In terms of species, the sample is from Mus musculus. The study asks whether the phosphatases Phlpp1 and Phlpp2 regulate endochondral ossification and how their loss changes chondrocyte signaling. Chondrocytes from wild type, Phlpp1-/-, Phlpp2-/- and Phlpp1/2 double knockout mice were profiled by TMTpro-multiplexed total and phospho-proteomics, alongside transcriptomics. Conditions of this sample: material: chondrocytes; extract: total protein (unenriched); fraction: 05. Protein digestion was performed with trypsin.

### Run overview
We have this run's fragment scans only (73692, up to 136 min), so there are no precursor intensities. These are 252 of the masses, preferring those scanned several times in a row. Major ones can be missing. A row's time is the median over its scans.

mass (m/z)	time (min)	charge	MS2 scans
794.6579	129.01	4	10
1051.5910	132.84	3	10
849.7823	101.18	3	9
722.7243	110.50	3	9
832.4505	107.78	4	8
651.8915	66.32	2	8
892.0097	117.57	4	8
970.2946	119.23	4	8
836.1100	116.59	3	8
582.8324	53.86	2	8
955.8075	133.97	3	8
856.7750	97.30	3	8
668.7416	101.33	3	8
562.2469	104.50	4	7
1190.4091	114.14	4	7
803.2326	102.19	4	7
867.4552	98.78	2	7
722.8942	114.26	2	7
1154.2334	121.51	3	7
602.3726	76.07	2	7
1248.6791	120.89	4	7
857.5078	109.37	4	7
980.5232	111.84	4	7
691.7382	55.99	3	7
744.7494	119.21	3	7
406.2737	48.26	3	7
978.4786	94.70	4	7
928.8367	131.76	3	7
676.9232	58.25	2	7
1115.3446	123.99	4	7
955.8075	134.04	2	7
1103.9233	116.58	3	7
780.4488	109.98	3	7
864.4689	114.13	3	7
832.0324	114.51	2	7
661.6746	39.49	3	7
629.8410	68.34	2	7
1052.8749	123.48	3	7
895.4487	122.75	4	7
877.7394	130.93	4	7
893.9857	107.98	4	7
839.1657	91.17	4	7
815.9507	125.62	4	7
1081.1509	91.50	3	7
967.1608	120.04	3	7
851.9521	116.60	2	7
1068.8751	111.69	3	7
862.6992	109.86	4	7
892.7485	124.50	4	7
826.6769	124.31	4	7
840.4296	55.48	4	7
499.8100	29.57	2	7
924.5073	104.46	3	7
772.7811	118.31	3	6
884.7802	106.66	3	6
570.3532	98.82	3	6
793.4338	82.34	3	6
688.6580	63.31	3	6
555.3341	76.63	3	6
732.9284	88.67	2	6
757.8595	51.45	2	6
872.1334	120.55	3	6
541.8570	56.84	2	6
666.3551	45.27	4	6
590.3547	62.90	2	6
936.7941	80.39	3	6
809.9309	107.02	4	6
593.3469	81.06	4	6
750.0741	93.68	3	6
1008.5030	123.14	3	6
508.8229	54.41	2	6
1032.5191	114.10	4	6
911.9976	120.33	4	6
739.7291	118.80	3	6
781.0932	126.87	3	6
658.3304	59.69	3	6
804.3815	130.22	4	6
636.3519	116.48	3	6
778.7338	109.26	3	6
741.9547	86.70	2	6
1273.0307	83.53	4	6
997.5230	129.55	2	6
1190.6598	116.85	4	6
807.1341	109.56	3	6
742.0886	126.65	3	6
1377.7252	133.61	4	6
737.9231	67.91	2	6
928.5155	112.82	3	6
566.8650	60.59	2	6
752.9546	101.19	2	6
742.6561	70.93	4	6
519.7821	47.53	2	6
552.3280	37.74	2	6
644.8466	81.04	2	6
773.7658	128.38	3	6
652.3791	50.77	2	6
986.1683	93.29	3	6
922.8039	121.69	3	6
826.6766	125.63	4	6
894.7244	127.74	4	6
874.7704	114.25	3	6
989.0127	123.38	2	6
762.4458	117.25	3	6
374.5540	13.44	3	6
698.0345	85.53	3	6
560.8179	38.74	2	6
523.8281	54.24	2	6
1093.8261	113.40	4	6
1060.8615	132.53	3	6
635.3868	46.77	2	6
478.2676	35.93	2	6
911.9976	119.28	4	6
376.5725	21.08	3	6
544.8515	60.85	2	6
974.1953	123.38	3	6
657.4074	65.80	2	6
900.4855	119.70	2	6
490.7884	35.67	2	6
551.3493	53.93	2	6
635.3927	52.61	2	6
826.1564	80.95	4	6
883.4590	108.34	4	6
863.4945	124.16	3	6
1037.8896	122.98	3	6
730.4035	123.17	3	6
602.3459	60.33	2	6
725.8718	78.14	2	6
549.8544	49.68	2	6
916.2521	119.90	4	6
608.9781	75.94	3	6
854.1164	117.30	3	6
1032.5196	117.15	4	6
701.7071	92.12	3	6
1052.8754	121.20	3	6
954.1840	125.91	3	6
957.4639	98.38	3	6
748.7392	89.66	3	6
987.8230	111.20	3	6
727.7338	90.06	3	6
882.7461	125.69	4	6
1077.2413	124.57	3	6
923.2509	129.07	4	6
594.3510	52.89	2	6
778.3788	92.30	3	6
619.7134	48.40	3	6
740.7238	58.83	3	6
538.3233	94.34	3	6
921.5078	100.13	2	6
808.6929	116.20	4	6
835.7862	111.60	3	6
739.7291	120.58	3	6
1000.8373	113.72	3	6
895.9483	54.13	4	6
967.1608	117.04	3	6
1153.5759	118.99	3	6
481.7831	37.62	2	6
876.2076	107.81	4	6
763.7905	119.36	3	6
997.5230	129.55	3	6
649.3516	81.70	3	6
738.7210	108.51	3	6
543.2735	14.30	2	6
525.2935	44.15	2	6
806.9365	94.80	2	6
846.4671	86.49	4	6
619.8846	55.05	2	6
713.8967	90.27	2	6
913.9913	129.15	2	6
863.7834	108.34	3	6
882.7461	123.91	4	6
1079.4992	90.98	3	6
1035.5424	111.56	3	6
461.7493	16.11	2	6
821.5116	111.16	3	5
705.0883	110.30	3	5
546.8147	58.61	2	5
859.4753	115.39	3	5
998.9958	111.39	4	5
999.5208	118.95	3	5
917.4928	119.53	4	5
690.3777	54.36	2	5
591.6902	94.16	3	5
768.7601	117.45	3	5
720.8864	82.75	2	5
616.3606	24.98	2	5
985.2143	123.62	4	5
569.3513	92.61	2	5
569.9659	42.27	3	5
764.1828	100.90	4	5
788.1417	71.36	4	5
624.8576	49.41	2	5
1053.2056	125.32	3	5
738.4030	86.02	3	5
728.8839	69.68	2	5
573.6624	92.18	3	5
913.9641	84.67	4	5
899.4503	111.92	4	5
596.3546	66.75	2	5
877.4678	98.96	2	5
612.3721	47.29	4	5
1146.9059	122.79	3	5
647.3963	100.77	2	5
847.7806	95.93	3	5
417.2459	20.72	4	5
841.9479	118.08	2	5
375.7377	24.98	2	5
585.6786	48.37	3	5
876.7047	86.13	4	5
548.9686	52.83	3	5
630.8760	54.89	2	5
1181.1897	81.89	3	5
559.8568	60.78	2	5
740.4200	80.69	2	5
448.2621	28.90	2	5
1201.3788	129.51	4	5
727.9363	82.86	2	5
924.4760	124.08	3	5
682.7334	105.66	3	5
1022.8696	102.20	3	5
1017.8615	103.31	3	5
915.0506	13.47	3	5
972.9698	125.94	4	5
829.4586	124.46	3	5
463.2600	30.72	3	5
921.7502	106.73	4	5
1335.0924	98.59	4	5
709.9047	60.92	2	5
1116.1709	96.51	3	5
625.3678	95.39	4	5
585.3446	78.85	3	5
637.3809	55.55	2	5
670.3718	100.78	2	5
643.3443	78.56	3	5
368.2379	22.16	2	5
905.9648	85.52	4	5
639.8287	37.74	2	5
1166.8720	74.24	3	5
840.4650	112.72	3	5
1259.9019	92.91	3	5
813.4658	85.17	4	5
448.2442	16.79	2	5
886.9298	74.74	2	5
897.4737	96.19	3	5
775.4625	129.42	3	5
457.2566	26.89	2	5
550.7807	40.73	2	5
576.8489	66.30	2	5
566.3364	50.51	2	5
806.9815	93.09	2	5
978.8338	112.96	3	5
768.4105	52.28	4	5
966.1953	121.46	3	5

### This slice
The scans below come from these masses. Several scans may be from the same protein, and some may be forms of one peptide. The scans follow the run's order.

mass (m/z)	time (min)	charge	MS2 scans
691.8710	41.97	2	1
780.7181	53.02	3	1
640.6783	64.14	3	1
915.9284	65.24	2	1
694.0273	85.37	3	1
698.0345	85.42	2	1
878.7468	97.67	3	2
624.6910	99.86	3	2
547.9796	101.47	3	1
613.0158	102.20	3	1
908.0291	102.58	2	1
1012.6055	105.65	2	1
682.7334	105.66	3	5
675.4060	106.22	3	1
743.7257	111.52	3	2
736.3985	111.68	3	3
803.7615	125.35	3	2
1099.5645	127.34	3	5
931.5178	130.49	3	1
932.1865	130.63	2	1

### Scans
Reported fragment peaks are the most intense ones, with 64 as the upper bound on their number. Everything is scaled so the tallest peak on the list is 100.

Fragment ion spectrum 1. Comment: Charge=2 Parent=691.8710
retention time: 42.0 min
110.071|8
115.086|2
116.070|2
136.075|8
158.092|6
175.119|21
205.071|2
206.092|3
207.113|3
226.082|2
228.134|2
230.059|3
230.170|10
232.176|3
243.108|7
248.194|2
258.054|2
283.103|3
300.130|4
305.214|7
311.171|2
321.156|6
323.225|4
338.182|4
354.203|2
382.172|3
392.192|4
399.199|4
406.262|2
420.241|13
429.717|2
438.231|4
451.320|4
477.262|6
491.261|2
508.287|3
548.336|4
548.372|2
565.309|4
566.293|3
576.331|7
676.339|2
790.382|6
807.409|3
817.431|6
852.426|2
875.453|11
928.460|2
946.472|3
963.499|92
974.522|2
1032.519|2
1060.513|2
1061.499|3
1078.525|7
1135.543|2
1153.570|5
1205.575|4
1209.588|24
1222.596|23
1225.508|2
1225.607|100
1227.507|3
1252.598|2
Interpretation: (+304.21)-N(+0.98)GVNQGVAYR
Estimated probability: 99%
Protein: Set1/Ash2 histone methyltransferase complex subunit ASH2 (Ash2l, Q91X20)
Annotated peaks: 175.119 y1; 338.182 y2; 508.287 y4; 565.309 y5; 807.409 y7; 963.499 y9; 420.241 b1; 477.262 b2; 576.331 b3; 875.453 b6; 974.522 b7; 158.092 y1-17; 321.156 y2-17; 392.192 y3-17; 491.261 y4-17; 676.339 y6-17; 790.382 y7-17; 946.472 y9-17; 548.336 a3; 228.134 int. GVA; 243.108 int. NQ; 300.130 int. NQG; 399.199 int. GVNQ; 136.075 imm Y; 305.214 tag ion

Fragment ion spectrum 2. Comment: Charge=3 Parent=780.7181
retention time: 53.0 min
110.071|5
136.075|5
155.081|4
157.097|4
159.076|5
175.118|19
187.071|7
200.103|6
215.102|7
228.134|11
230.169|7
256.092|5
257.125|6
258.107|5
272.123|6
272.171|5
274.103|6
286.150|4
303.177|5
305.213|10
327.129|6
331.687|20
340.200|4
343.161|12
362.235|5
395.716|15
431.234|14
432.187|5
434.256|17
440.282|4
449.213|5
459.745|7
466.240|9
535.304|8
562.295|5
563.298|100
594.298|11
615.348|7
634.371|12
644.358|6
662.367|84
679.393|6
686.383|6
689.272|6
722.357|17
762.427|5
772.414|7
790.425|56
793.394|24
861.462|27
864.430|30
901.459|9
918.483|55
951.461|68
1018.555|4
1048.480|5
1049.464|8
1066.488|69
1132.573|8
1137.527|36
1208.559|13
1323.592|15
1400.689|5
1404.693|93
Interpretation: (+304.21)-EEVQAGVDAAN(+0.98)SAAQQYQR
Estimated probability: 99%
Protein: Ras GTPase-activating-like protein IQGAP1 (Iqgap1, Q9JKF1)
Annotated peaks: 175.118 y1; 303.177 y2; 466.240 y3; 594.298 y4; 722.357 y5; 793.394 y6; 864.430 y7; 951.461 y8; 1066.488 y9; 1137.527 y10; 1208.559 y11; 1323.592 y12; 434.256 b1; 563.298 b2; 662.367 b3; 790.425 b4; 861.462 b5; 918.483 b6; 1132.573 b8; 286.150 y2-17; 449.213 y3-17; 1048.480 y9-18; 1049.464 y9-17; 644.358 b3-18; 772.414 b4-18; 901.459 b6-17; 535.304 a2; 634.371 a3; 762.427 a4; 157.097 int. GV; 159.076 int. SA; 187.071 int. DA; 200.103 int. QA; 215.102 int. VD; 228.134 int. VQ; 256.092 int. AN(+0.98)S-18; 257.125 int. QQ; 258.107 int. DAA; 272.123 int. GVD; 274.103 int. AN(+0.98)S; 343.161 int. AGVD; 136.075 imm Y; 305.213 tag ion

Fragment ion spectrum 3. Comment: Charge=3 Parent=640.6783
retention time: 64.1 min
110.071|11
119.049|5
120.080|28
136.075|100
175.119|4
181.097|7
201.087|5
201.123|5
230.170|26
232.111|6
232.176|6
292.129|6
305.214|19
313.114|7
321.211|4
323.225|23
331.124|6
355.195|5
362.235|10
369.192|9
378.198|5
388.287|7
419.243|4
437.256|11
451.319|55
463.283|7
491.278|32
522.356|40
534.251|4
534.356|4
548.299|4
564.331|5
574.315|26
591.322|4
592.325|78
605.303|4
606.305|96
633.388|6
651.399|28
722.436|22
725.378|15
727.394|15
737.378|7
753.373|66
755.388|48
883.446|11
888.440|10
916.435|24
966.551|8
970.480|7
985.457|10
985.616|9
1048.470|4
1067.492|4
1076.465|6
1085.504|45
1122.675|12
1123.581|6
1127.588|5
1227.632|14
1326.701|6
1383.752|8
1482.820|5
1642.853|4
Interpretation: (+304.21)-GETYQSDLAEAK(+304.21)
Estimated probability: 99%
Protein: Ras GTPase-activating-like protein IQGAP1 (Iqgap1, Q9JKF1)
Annotated peaks: 451.319 y1; 522.356 y2; 651.399 y3; 722.436 y4; 362.235 b1; 491.278 b2; 592.325 b3; 755.388 b4; 883.446 b5; 970.480 b6; 1085.504 b7; 633.388 y3-18; 574.315 b3-18; 737.378 b4-18; 1067.492 b7-18; 463.283 a2; 564.331 a3; 727.394 a4; 201.087 int. AE; 292.129 int. YQ; 313.114 int. QSD-18; 331.124 int. QSD; 136.075 imm Y; 305.214 tag ion

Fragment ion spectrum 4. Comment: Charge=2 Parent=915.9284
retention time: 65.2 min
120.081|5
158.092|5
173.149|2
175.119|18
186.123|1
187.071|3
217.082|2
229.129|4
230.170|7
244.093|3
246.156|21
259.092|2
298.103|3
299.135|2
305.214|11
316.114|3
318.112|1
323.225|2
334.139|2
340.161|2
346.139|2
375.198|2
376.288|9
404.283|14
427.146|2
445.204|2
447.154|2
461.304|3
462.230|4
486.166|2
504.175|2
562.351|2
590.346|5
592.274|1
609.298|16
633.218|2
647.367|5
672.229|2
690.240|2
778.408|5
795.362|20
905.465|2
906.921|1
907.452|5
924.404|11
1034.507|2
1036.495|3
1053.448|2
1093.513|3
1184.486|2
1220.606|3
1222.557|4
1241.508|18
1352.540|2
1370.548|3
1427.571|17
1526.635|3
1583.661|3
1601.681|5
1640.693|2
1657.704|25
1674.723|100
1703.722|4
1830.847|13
Interpretation: (+304.21)-VGEGMEEGEFSEAR
Estimated probability: 99%
Protein: Tubulin alpha-1C chain (Tuba1c, P68373) (or a close relative)
Annotated peaks: 175.119 y1; 246.156 y2; 375.198 y3; 462.230 y4; 609.298 y5; 795.362 y7; 924.404 y8; 1053.448 y9; 1184.486 y10; 1241.508 y11; 1370.548 y12; 1427.571 y13; 404.283 b1; 461.304 b2; 590.346 b3; 647.367 b4; 778.408 b5; 907.452 b6; 1036.495 b7; 1093.513 b8; 1222.557 b9; 158.092 y1-17; 229.129 y2-17; 445.204 y4-17; 592.274 y5-17; 1352.540 y12-18; 376.288 a1; 562.351 a3; 906.921 precursor-18^2+; 1830.847 precursor; 187.071 int. GE; 217.082 int. SE; 244.093 int. GEG; 259.092 int. EE; 298.103 int. EEG-18; 316.114 int. EEG; 318.112 int. EGM; 334.139 int. GEF; 447.154 int. EGME; 120.081 imm F; 305.214 tag ion

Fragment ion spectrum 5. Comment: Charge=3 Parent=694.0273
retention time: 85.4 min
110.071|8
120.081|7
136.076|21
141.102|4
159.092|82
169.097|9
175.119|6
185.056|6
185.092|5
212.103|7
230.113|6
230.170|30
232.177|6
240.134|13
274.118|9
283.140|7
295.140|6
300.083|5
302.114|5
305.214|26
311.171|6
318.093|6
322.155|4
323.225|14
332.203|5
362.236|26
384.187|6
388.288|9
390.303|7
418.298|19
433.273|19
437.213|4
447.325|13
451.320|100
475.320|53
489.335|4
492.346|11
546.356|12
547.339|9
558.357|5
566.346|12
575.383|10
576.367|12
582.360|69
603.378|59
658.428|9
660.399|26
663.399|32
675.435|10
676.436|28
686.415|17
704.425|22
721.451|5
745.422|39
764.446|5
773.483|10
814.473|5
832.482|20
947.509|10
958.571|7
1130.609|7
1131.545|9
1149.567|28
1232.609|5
Interpretation: (+304.21)-GLQTQN(+0.98)SDWYMK(+304.21)
Estimated probability: 99%
Protein: Ras GTPase-activating-like protein IQGAP1 (Iqgap1, Q9JKF1)
Annotated peaks: 451.320 y1; 582.360 y2; 745.422 y3; 362.236 b1; 475.320 b2; 603.378 b3; 704.425 b4; 832.482 b5; 947.509 b6; 1149.567 b8; 686.415 b4-18; 814.473 b5-18; 447.325 a2; 575.383 a3; 212.103 int. QT-18; 230.113 int. QT; 274.118 int. DW-28; 300.083 int. N(+0.98)SD-18; 302.114 int. DW; 318.093 int. N(+0.98)SD; 136.076 imm Y; 159.092 imm W; 305.214 tag ion

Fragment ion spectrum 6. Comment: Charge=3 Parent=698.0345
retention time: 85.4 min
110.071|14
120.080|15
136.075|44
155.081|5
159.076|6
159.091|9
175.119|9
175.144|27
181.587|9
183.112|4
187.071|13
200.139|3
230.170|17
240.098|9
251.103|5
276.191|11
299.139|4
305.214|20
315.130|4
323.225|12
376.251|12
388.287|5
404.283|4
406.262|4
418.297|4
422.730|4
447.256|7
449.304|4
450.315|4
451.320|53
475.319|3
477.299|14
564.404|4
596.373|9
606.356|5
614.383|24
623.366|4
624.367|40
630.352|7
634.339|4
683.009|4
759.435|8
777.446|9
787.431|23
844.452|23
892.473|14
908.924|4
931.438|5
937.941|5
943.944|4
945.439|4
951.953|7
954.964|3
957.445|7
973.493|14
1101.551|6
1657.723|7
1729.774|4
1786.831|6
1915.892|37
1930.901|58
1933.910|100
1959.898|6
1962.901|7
Interpretation: (+304.21)-ATFYGEQVDYYK(+304.21)
Estimated probability: 99%
Protein: Ras GTPase-activating-like protein IQGAP1 (Iqgap1, Q9JKF1)
Annotated peaks: 451.320 y1; 614.383 y2; 777.446 y3; 892.473 y4; 376.251 b1; 477.299 b2; 624.367 b3; 787.431 b4; 844.452 b5; 973.493 b6; 1101.551 b7; 759.435 y3-18; 606.356 b3-18; 449.304 a2; 596.373 a3; 315.130 int. GEQ; 120.080 imm F; 136.075 imm Y; 305.214 tag ion

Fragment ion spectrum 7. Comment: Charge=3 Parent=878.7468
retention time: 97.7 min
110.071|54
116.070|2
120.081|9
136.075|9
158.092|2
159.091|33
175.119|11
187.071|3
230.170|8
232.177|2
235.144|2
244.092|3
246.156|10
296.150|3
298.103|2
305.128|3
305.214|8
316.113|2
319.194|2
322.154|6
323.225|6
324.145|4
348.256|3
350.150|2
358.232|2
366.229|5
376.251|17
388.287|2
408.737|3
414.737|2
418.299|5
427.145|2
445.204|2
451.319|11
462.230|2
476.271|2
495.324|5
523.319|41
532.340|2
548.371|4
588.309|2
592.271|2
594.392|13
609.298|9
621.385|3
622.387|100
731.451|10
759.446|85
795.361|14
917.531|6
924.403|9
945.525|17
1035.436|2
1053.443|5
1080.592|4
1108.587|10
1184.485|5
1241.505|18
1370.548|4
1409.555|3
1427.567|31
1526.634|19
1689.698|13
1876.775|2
Compared with scan 4, the neutral mass is about 803.38 Da heavier. Shared peaks include scan 4's y5, y7, y8, y9, y10, y11, y12 and y13.
Interpretation: (+304.21)-AFVHWYVGEGMEEGEFSEAR
Estimated probability: 99%
Protein: Tubulin alpha-1C chain (Tuba1c, P68373) (or a close relative)
Annotated peaks: 175.119 y1; 246.156 y2; 462.230 y4; 609.298 y5; 795.361 y7; 924.403 y8; 1053.443 y9; 1184.485 y10; 1241.505 y11; 1370.548 y12; 1427.567 y13; 1526.634 y14; 1689.698 y15; 376.251 b1; 523.319 b2; 622.387 b3; 759.446 b4; 945.525 b5; 1108.587 b6; 158.092 y1-17; 445.204 y4-17; 592.271 y5-17; 296.150 y5-18^2+; 1035.436 y9-18; 1409.555 y13-18; 348.256 a1; 495.324 a2; 594.392 a3; 731.451 a4; 917.531 a5; 1080.592 a6; 187.071 int. GE; 244.092 int. GEG; 298.103 int. EEG-18; 316.113 int. EEG; 322.154 int. WY-28; 324.145 int. HW; 350.150 int. WY; 110.071 imm H; 120.081 imm F; 136.075 imm Y; 159.091 imm W; 305.214 tag ion

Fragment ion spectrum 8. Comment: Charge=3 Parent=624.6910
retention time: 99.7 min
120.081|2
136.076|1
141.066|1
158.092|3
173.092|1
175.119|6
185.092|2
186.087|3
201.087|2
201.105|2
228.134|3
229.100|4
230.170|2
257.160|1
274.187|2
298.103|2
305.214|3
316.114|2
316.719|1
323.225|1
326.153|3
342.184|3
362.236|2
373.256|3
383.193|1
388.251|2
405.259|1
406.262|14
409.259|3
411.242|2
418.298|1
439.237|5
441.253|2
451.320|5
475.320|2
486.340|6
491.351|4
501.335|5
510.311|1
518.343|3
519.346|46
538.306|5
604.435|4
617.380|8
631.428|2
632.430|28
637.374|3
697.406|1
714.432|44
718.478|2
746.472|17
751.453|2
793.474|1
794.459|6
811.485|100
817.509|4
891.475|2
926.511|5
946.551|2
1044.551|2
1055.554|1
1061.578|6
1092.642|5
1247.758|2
Interpretation: (+304.21)-TLINAEDPPMIVVR
Estimated probability: 99%
Protein: Ras GTPase-activating-like protein IQGAP1 (Iqgap1, Q9JKF1)
Annotated peaks: 175.119 y1; 274.187 y2; 373.256 y3; 486.340 y4; 617.380 y5; 714.432 y6; 811.485 y7; 926.511 y8; 1055.554 y9; 406.262 b1; 519.346 b2; 632.430 b3; 746.472 b4; 817.509 b5; 946.551 b6; 1061.578 b7; 158.092 y1-17; 257.160 y2-17; 697.406 y6-17; 794.459 y7-17; 501.335 b2-18; 1044.551 b7-17; 491.351 a2; 604.435 a3; 718.478 a4; 173.092 int. AE-28; 186.087 int. NA; 201.087 int. AE; 201.105 int. PM-28; 228.134 int. IN; 229.100 int. PM; 298.103 int. AED-18; 316.114 int. AED; 326.153 int. PPM; 342.184 int. PMI; 439.237 int. PPMI; 441.253 int. PMIV; 538.306 int. PPMIV; 637.374 int. PPMIVV; 305.214 tag ion

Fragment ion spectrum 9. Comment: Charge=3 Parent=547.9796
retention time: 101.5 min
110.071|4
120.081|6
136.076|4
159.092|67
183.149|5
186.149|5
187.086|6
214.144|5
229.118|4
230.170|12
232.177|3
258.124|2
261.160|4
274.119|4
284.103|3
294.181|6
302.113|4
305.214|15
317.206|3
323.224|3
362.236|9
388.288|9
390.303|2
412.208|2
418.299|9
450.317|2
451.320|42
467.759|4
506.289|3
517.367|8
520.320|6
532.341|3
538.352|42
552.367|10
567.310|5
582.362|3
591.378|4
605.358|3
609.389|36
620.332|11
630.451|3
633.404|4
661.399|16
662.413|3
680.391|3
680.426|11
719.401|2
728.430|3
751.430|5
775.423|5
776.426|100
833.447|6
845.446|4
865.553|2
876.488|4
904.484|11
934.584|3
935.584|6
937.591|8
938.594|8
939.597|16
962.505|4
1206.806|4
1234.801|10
Interpretation: (+304.21)-GWIDWAASK(+304.21)
Estimated probability: 99%
Protein: Protein NDRG3 (Ndrg3, Q9QYF9)
Annotated peaks: 451.320 y1; 538.352 y2; 609.389 y3; 680.426 y4; 362.236 b1; 661.399 b3; 776.426 b4; 962.505 b5; 591.378 y3-18; 662.413 y4-18; 520.320 a2; 633.404 a3; 229.118 int. ID; 258.124 int. WA; 274.119 int. DW-28; 302.113 int. DW; 159.092 imm W; 305.214 tag ion

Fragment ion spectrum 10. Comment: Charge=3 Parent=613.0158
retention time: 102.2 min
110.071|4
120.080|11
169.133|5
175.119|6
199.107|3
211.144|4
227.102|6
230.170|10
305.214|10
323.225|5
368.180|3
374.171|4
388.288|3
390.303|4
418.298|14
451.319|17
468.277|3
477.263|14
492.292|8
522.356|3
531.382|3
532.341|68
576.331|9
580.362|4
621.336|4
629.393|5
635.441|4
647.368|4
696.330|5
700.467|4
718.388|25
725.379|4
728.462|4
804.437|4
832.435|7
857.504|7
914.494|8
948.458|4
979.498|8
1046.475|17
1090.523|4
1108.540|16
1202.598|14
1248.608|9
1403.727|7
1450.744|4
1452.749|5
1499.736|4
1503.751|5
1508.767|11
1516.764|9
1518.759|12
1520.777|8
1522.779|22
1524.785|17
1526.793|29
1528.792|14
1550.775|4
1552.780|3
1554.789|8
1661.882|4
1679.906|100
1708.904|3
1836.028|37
Interpretation: (+304.21)-YQELINDIAK(+304.21) and a sodium ion in place of a proton (+21.982 Da), position not fixed by the fragments
Estimated probability: 40%
Runners-up: anything else (confidence 60%)
Protein: Ras GTPase-activating-like protein IQGAP1 (Iqgap1, Q9JKF1), if the peptide is right
Annotated peaks: 451.319 y1; 522.356 y2; 635.441 y3; 468.277 b1; 725.379 b3; 1202.598 b7; 305.214 tag ion

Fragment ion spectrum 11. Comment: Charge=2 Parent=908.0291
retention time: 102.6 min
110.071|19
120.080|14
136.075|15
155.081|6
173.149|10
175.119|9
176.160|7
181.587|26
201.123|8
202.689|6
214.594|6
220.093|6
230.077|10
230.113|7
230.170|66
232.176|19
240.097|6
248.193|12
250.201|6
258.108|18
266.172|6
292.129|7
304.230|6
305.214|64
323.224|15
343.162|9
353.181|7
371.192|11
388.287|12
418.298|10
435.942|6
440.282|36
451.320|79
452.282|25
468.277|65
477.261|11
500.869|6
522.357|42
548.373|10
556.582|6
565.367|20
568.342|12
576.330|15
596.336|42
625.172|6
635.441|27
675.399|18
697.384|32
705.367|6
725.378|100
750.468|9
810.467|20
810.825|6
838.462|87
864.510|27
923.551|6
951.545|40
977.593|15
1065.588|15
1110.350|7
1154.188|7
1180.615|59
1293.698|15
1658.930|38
Interpretation: (+304.21)-YQELINDIAK(+304.21)
Estimated probability: 99%
Protein: Ras GTPase-activating-like protein IQGAP1 (Iqgap1, Q9JKF1)
Annotated peaks: 451.320 y1; 522.357 y2; 635.441 y3; 750.468 y4; 864.510 y5; 977.593 y6; 468.277 b1; 596.336 b2; 725.378 b3; 838.462 b4; 951.545 b5; 1065.588 b6; 1180.615 b7; 1293.698 b8; 440.282 a1; 568.342 a2; 697.384 a3; 810.467 a4; 923.551 a5; 230.077 int. ND; 230.113 int. QE-28; 240.097 int. QE-18; 258.108 int. QE; 343.162 int. IND; 353.181 int. QEL-18; 371.192 int. QEL; 136.075 imm Y; 305.214 tag ion

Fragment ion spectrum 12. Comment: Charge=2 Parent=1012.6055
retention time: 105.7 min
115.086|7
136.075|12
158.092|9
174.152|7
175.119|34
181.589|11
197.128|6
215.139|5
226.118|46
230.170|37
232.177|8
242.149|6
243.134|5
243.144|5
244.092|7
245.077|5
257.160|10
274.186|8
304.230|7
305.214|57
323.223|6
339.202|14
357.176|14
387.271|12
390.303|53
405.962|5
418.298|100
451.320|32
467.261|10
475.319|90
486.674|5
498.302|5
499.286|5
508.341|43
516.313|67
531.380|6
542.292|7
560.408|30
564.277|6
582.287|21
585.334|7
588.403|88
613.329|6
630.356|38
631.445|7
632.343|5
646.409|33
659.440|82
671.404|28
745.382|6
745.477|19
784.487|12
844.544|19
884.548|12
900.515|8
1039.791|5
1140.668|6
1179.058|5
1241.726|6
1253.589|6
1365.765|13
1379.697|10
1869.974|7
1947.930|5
Interpretation: (+304.21)-LGLAPQIQDLYGK(+304.21)
Estimated probability: 99%
Protein: Ras GTPase-activating-like protein IQGAP1 (Iqgap1, Q9JKF1)
Annotated peaks: 451.320 y1; 508.341 y2; 671.404 y3; 784.487 y4; 1365.765 y9; 418.298 b1; 475.319 b2; 588.403 b3; 659.440 b4; 884.548 b6; 390.303 a1; 560.408 a3; 631.445 a4; 226.118 int. PQ; 242.149 int. QI; 244.092 int. QD; 339.202 int. PQI; 357.176 int. IQD; 467.261 int. PQIQ; 582.287 int. PQIQD; 136.075 imm Y; 305.214 tag ion

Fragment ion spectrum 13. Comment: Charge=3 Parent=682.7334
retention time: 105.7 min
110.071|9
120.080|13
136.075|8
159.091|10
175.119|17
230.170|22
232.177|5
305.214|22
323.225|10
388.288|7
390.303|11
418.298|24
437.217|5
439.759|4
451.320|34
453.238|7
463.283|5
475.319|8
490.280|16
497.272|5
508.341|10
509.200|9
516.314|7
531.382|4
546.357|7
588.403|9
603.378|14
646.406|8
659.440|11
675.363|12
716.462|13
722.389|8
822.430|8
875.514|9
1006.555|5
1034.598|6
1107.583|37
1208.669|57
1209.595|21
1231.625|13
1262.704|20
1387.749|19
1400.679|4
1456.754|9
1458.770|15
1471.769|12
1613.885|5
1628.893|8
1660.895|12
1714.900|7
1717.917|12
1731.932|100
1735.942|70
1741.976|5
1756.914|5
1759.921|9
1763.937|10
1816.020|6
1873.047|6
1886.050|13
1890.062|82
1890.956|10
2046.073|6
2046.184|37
Relative to scan 12, the neutral mass is about 21.98 Da heavier. The peaks in common include scan 12's b1, b2, b3, b4, y1 and y2. Moved by the same mass: scan 12's y9 to 1387.749.
Interpretation: (+304.21)-LGLAPQIQDLYGK(+304.21) + a sodium ion in place of a proton (+21.982 Da) (site open)
Estimated probability: 90%
Protein: Ras GTPase-activating-like protein IQGAP1 (Iqgap1, Q9JKF1)
Annotated peaks: 451.320 y1; 508.341 y2; 1387.749 y9; 1628.893 y12; 418.298 b1; 475.319 b2; 588.403 b3; 659.440 b4; 1262.704 b9; 390.303 a1; 2046.184 precursor; 136.075 imm Y; 305.214 tag ion

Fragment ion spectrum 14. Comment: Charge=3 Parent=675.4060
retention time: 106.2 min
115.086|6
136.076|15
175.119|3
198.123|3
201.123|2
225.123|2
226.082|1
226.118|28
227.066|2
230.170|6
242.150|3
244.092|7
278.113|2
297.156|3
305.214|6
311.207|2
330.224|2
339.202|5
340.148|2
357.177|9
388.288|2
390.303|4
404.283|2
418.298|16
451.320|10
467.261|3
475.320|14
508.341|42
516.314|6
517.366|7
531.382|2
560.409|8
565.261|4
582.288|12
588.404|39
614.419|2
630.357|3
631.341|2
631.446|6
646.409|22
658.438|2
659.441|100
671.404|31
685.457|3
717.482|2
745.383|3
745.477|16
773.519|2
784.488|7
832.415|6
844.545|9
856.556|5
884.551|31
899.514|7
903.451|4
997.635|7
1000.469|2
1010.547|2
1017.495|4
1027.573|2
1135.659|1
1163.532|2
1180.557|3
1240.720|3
Same neutral mass as scan 12, at another charge. Shared peaks include scan 12's b2, b3, b4, b6, y1, y2, y3 and y4.
Interpretation: (+304.21)-LGLAPQIQDLYGK(+304.21)
Estimated probability: 99%
Protein: Ras GTPase-activating-like protein IQGAP1 (Iqgap1, Q9JKF1)
Annotated peaks: 451.320 y1; 508.341 y2; 671.404 y3; 784.488 y4; 899.514 y5; 1027.573 y6; 418.298 b1; 475.320 b2; 588.404 b3; 659.441 b4; 884.551 b6; 997.635 b7; 1240.720 b9; 1010.547 y6-17; 390.303 a1; 560.409 a3; 631.446 a4; 856.556 a6; 198.123 int. PQ-28; 226.118 int. PQ; 242.150 int. QI; 244.092 int. QD; 297.156 int. APQ; 339.202 int. PQI; 357.177 int. IQD; 467.261 int. PQIQ; 582.288 int. PQIQD; 136.076 imm Y; 305.214 tag ion

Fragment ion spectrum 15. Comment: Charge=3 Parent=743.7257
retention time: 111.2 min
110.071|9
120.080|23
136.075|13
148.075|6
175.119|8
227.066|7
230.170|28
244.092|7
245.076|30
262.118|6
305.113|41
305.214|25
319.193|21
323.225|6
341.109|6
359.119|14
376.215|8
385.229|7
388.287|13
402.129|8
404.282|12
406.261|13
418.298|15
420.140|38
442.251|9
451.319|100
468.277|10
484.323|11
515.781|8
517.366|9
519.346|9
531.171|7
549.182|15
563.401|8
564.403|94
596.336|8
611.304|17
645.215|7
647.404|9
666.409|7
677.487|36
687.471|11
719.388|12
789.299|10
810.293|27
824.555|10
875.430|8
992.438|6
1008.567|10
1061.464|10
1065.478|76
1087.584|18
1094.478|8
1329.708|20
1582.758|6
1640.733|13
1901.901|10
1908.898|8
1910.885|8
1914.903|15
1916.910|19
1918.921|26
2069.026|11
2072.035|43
Interpretation: no reliable match

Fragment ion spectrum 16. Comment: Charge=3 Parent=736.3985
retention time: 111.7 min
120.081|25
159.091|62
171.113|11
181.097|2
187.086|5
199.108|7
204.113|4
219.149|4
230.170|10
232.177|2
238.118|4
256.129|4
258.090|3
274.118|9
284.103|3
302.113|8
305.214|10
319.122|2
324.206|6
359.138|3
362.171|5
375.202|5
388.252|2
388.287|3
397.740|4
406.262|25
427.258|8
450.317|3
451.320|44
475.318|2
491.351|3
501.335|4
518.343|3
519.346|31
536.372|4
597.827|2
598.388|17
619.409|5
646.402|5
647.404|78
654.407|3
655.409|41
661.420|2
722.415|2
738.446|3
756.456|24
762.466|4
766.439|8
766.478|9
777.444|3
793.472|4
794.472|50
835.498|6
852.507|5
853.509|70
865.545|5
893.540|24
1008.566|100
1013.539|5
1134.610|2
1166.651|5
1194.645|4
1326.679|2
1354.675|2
Interpretation: (+304.21)-TIQFVDWC(+57.02)PTGFK(+304.21)
Estimated probability: 99%
Protein: Tubulin alpha-1C chain (Tuba1c, P68373) (or a close relative)
Annotated peaks: 451.320 y1; 598.388 y2; 655.409 y3; 756.456 y4; 853.509 y5; 427.258 y5^2+; 1013.539 y6; 406.262 b1; 519.346 b2; 647.404 b3; 794.472 b4; 893.540 b5; 1008.566 b6; 1194.645 b7; 1354.675 b8; 738.446 y4-18; 835.498 y5-18; 501.335 b2-18; 777.444 b4-17; 491.351 a2; 619.409 a3; 766.478 a4; 865.545 a5; 1166.651 a7; 1326.679 a8; 171.113 int. PT-28; 181.097 int. PT-18; 199.108 int. PT; 238.118 int. PTG-18; 256.129 int. PTG; 258.090 int. C(+57.02)P; 274.118 int. DW-28; 302.113 int. DW; 359.138 int. C(+57.02)PT; 362.171 int. FVD; 375.202 int. QFV; 120.081 imm F; 159.091 imm W; 305.214 tag ion

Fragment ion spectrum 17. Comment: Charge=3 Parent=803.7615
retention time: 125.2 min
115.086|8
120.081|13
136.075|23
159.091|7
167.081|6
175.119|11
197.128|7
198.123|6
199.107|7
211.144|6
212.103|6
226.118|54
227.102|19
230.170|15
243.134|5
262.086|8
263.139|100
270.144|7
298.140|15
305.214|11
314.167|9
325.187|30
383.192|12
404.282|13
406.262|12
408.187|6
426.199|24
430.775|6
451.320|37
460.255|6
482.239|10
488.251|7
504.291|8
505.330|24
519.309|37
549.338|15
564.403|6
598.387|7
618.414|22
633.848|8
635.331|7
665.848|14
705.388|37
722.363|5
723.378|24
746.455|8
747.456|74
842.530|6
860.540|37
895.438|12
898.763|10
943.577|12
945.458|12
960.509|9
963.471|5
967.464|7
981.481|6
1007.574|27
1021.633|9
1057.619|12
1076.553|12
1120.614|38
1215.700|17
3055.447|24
Interpretation: (+304.21)-TVLELM(+15.99)NPEAQLPQVYPF
Estimated probability: 90%
Protein: Ras GTPase-activating-like protein IQGAP1 (Iqgap1, Q9JKF1)
Annotated peaks: 263.139 y2; 426.199 y3; 406.262 b1; 505.330 b2; 618.414 b3; 747.456 b4; 860.540 b5; 1007.574 b6; 842.530 b5-18; 943.577 b6-64; 1057.619 b7-64; 298.140 int. PEA; 325.187 int. PQV; 488.251 int. PQVY; 120.081 imm F; 136.075 imm Y; 305.214 tag ion

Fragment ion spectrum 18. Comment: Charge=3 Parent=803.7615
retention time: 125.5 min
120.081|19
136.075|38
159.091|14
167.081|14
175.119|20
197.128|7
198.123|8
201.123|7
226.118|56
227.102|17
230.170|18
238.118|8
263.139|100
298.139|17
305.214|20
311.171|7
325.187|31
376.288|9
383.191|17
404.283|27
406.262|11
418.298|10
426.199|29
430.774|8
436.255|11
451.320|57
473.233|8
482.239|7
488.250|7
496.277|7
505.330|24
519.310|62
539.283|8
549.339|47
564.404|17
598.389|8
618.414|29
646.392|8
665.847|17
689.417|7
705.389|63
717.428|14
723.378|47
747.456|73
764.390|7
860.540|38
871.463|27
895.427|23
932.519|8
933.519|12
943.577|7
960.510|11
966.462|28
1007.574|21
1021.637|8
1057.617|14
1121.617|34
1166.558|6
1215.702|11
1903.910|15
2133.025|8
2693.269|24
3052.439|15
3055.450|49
Same precursor as scan 17 and at about the same time. The peaks in common include that scan's b1, b2, b3, b4, b5, b6, y2 and y3.
Interpretation: (+304.21)-TVLELM(+15.99)NPEAQLPQVYPF
Estimated probability: 99%
Protein: Ras GTPase-activating-like protein IQGAP1 (Iqgap1, Q9JKF1)
Annotated peaks: 263.139 y2; 426.199 y3; 406.262 b1; 505.330 b2; 618.414 b3; 747.456 b4; 860.540 b5; 1007.574 b6; 1121.617 b7; 943.577 b6-64; 1057.617 b7-64; 298.139 int. PEA; 325.187 int. PQV; 488.250 int. PQVY; 539.283 int. PEAQL; 120.081 imm F; 136.075 imm Y; 305.214 tag ion

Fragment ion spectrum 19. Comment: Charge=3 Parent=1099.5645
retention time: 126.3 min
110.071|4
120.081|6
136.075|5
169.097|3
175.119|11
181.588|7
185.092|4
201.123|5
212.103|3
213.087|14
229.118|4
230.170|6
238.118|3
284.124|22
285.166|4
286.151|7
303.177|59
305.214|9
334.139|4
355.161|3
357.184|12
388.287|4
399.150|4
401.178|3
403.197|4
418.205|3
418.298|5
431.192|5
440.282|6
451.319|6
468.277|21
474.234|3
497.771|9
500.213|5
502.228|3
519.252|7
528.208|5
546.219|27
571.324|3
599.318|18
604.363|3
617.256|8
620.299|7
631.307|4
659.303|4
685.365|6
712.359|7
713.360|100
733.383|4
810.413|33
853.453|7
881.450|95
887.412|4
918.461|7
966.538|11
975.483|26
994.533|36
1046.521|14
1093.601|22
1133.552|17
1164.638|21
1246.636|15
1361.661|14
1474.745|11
Interpretation: (+304.21)-YMNPAIVAPDAFDIIDLSAGGQLTTDQR
Estimated probability: 99%
Protein: Ras GTPase-activating-like protein IQGAP1 (Iqgap1, Q9JKF1)
Annotated peaks: 175.119 y1; 303.177 y2; 418.205 y3; 519.252 y4; 620.299 y5; 733.383 y6; 918.461 y8; 975.483 y9; 1046.521 y10; 1133.552 y11; 1246.636 y12; 1361.661 y13; 1474.745 y14; 468.277 b1; 599.318 b2; 713.360 b3; 810.413 b4; 881.450 b5; 994.533 b6; 1093.601 b7; 1164.638 b8; 285.166 y2-18; 286.151 y2-17; 401.178 y3-17; 502.228 y4-17; 440.282 a1; 571.324 a2; 685.365 a3; 853.453 a5; 966.538 a6; 169.097 int. PA; 185.092 int. PD-28; 201.123 int. LS; 212.103 int. NP; 213.087 int. PD; 229.118 int. DI; 284.124 int. APD; 334.139 int. DAF; 355.161 int. APDA; 431.192 int. PDAF; 546.219 int. PDAFD; 659.303 int. PDAFDI; 120.081 imm F; 136.075 imm Y; 305.214 tag ion

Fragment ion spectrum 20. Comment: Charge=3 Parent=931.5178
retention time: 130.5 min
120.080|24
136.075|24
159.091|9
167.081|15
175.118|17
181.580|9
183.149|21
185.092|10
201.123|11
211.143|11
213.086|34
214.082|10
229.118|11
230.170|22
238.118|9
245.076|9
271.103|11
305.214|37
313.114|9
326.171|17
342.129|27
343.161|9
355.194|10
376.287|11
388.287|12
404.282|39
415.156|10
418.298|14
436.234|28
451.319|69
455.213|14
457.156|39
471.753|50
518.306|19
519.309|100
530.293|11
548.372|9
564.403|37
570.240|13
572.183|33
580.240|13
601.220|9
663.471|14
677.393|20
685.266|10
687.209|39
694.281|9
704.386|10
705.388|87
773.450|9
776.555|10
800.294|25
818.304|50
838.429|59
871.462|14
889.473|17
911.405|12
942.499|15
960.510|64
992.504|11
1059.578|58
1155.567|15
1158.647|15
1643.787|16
Interpretation: (+304.21)-VSSMEPGYFDNLASTLLVLK(+304.21)
Estimated probability: 90%
Protein: Leucine-rich repeats and immunoglobulin-like domains protein 3 (Lrig3, Q6P1C6)
Annotated peaks: 451.319 y1; 564.403 y2; 663.471 y3; 776.555 y4; 404.282 b1; 838.429 b5; 992.504 b7; 1155.567 b8; 376.287 a1; 343.161 int. DNL; 580.240 int. PGYFD; 694.281 int. PGYFDN; 120.080 imm F; 136.075 imm Y; 305.214 tag ion

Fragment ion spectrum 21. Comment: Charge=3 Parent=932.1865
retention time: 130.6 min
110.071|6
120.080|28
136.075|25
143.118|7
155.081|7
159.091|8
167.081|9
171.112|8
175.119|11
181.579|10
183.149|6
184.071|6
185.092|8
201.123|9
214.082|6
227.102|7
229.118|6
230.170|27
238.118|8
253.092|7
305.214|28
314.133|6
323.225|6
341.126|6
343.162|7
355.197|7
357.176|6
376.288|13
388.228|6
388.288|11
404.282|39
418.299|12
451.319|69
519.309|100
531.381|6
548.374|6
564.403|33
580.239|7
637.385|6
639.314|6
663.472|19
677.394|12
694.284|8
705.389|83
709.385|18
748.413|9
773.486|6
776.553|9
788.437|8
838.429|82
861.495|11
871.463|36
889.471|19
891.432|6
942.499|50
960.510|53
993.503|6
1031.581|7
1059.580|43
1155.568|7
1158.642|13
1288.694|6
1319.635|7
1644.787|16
Interpretation: (+304.21)-VSSMEPGYFDNLASTLLVLK(+304.21) via the M+2 peak
Estimated probability: 90%
Protein: Leucine-rich repeats and immunoglobulin-like domains protein 3 (Lrig3, Q6P1C6)
Annotated peaks: 451.319 y1; 564.403 y2; 663.472 y3; 776.553 y4; 404.282 b1; 709.385 b4; 838.429 b5; 1155.568 b8; 1644.787 b12; 376.288 a1; 343.162 int. DNL; 580.239 int. PGYFD; 694.284 int. PGYFDN; 120.080 imm F; 136.075 imm Y; 305.214 tag ion

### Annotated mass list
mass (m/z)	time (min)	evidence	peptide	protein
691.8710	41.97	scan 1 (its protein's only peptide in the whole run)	(+304.21)-N(+0.98)GVNQGVAYR	Ash2l (rests on one peptide)
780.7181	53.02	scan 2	(+304.21)-EEVQAGVDAAN(+0.98)SAAQQYQR	Iqgap1
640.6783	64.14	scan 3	(+304.21)-GETYQSDLAEAK(+304.21)	Iqgap1
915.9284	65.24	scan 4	(+304.21)-VGEGMEEGEFSEAR	Tuba1c (or a close relative)
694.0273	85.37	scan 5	(+304.21)-GLQTQN(+0.98)SDWYMK(+304.21)	Iqgap1
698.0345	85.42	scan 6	(+304.21)-ATFYGEQVDYYK(+304.21)	Iqgap1
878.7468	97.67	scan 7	(+304.21)-AFVHWYVGEGMEEGEFSEAR	Tuba1c (or a close relative)
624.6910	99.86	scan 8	(+304.21)-TLINAEDPPMIVVR	Iqgap1
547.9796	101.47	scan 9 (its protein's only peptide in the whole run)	(+304.21)-GWIDWAASK(+304.21)	Ndrg3 (rests on one peptide)
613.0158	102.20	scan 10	(+304.21)-YQELINDIAK(+304.21) with a sodium ion in place of a proton (+21.982 Da) (unlocalised) (only a guess)	Iqgap1, if the peptide is right
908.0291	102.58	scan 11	(+304.21)-YQELINDIAK(+304.21)	Iqgap1
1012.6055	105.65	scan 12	(+304.21)-LGLAPQIQDLYGK(+304.21)	Iqgap1
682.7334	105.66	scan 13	(+304.21)-LGLAPQIQDLYGK(+304.21) plus a sodium ion in place of a proton (+21.982 Da), site not determined	Iqgap1
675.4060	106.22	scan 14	(+304.21)-LGLAPQIQDLYGK(+304.21)	Iqgap1
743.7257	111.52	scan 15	unlabelled	-
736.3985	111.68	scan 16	(+304.21)-TIQFVDWC(+57.02)PTGFK(+304.21)	Tuba1c (or a close relative)
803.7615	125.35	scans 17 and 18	(+304.21)-TVLELM(+15.99)NPEAQLPQVYPF	Iqgap1
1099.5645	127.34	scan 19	(+304.21)-YMNPAIVAPDAFDIIDLSAGGQLTTDQR	Iqgap1
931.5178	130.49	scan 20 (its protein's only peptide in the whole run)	(+304.21)-VSSMEPGYFDNLASTLLVLK(+304.21)	Lrig3 (rests on one peptide)
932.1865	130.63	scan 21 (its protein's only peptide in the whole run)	(+304.21)-VSSMEPGYFDNLASTLLVLK(+304.21) via the M+2 peak	Lrig3 (rests on one peptide)

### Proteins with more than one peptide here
- Scans 2, 3, 5, 6, 8, 11, 12, 13, 14, 17, 18 and 19: 9 peptides of Ras GTPase-activating-like protein IQGAP1 (Iqgap1, Q9JKF1). These scans cover residues 162-174, 337-348, 369-387, 407-424, 661-672, 857-870, 1195-1222, 1478-1487 and 1517-1528 of its 1657 residues. Scan 10 may belong here too.
- Scans 4, 7 and 16: 3 peptides of Tubulin alpha-1C chain (Tuba1c, P68373). These scans cover residues 340-352 and 403-422 of its 449 residues. Each could also come from a close relative.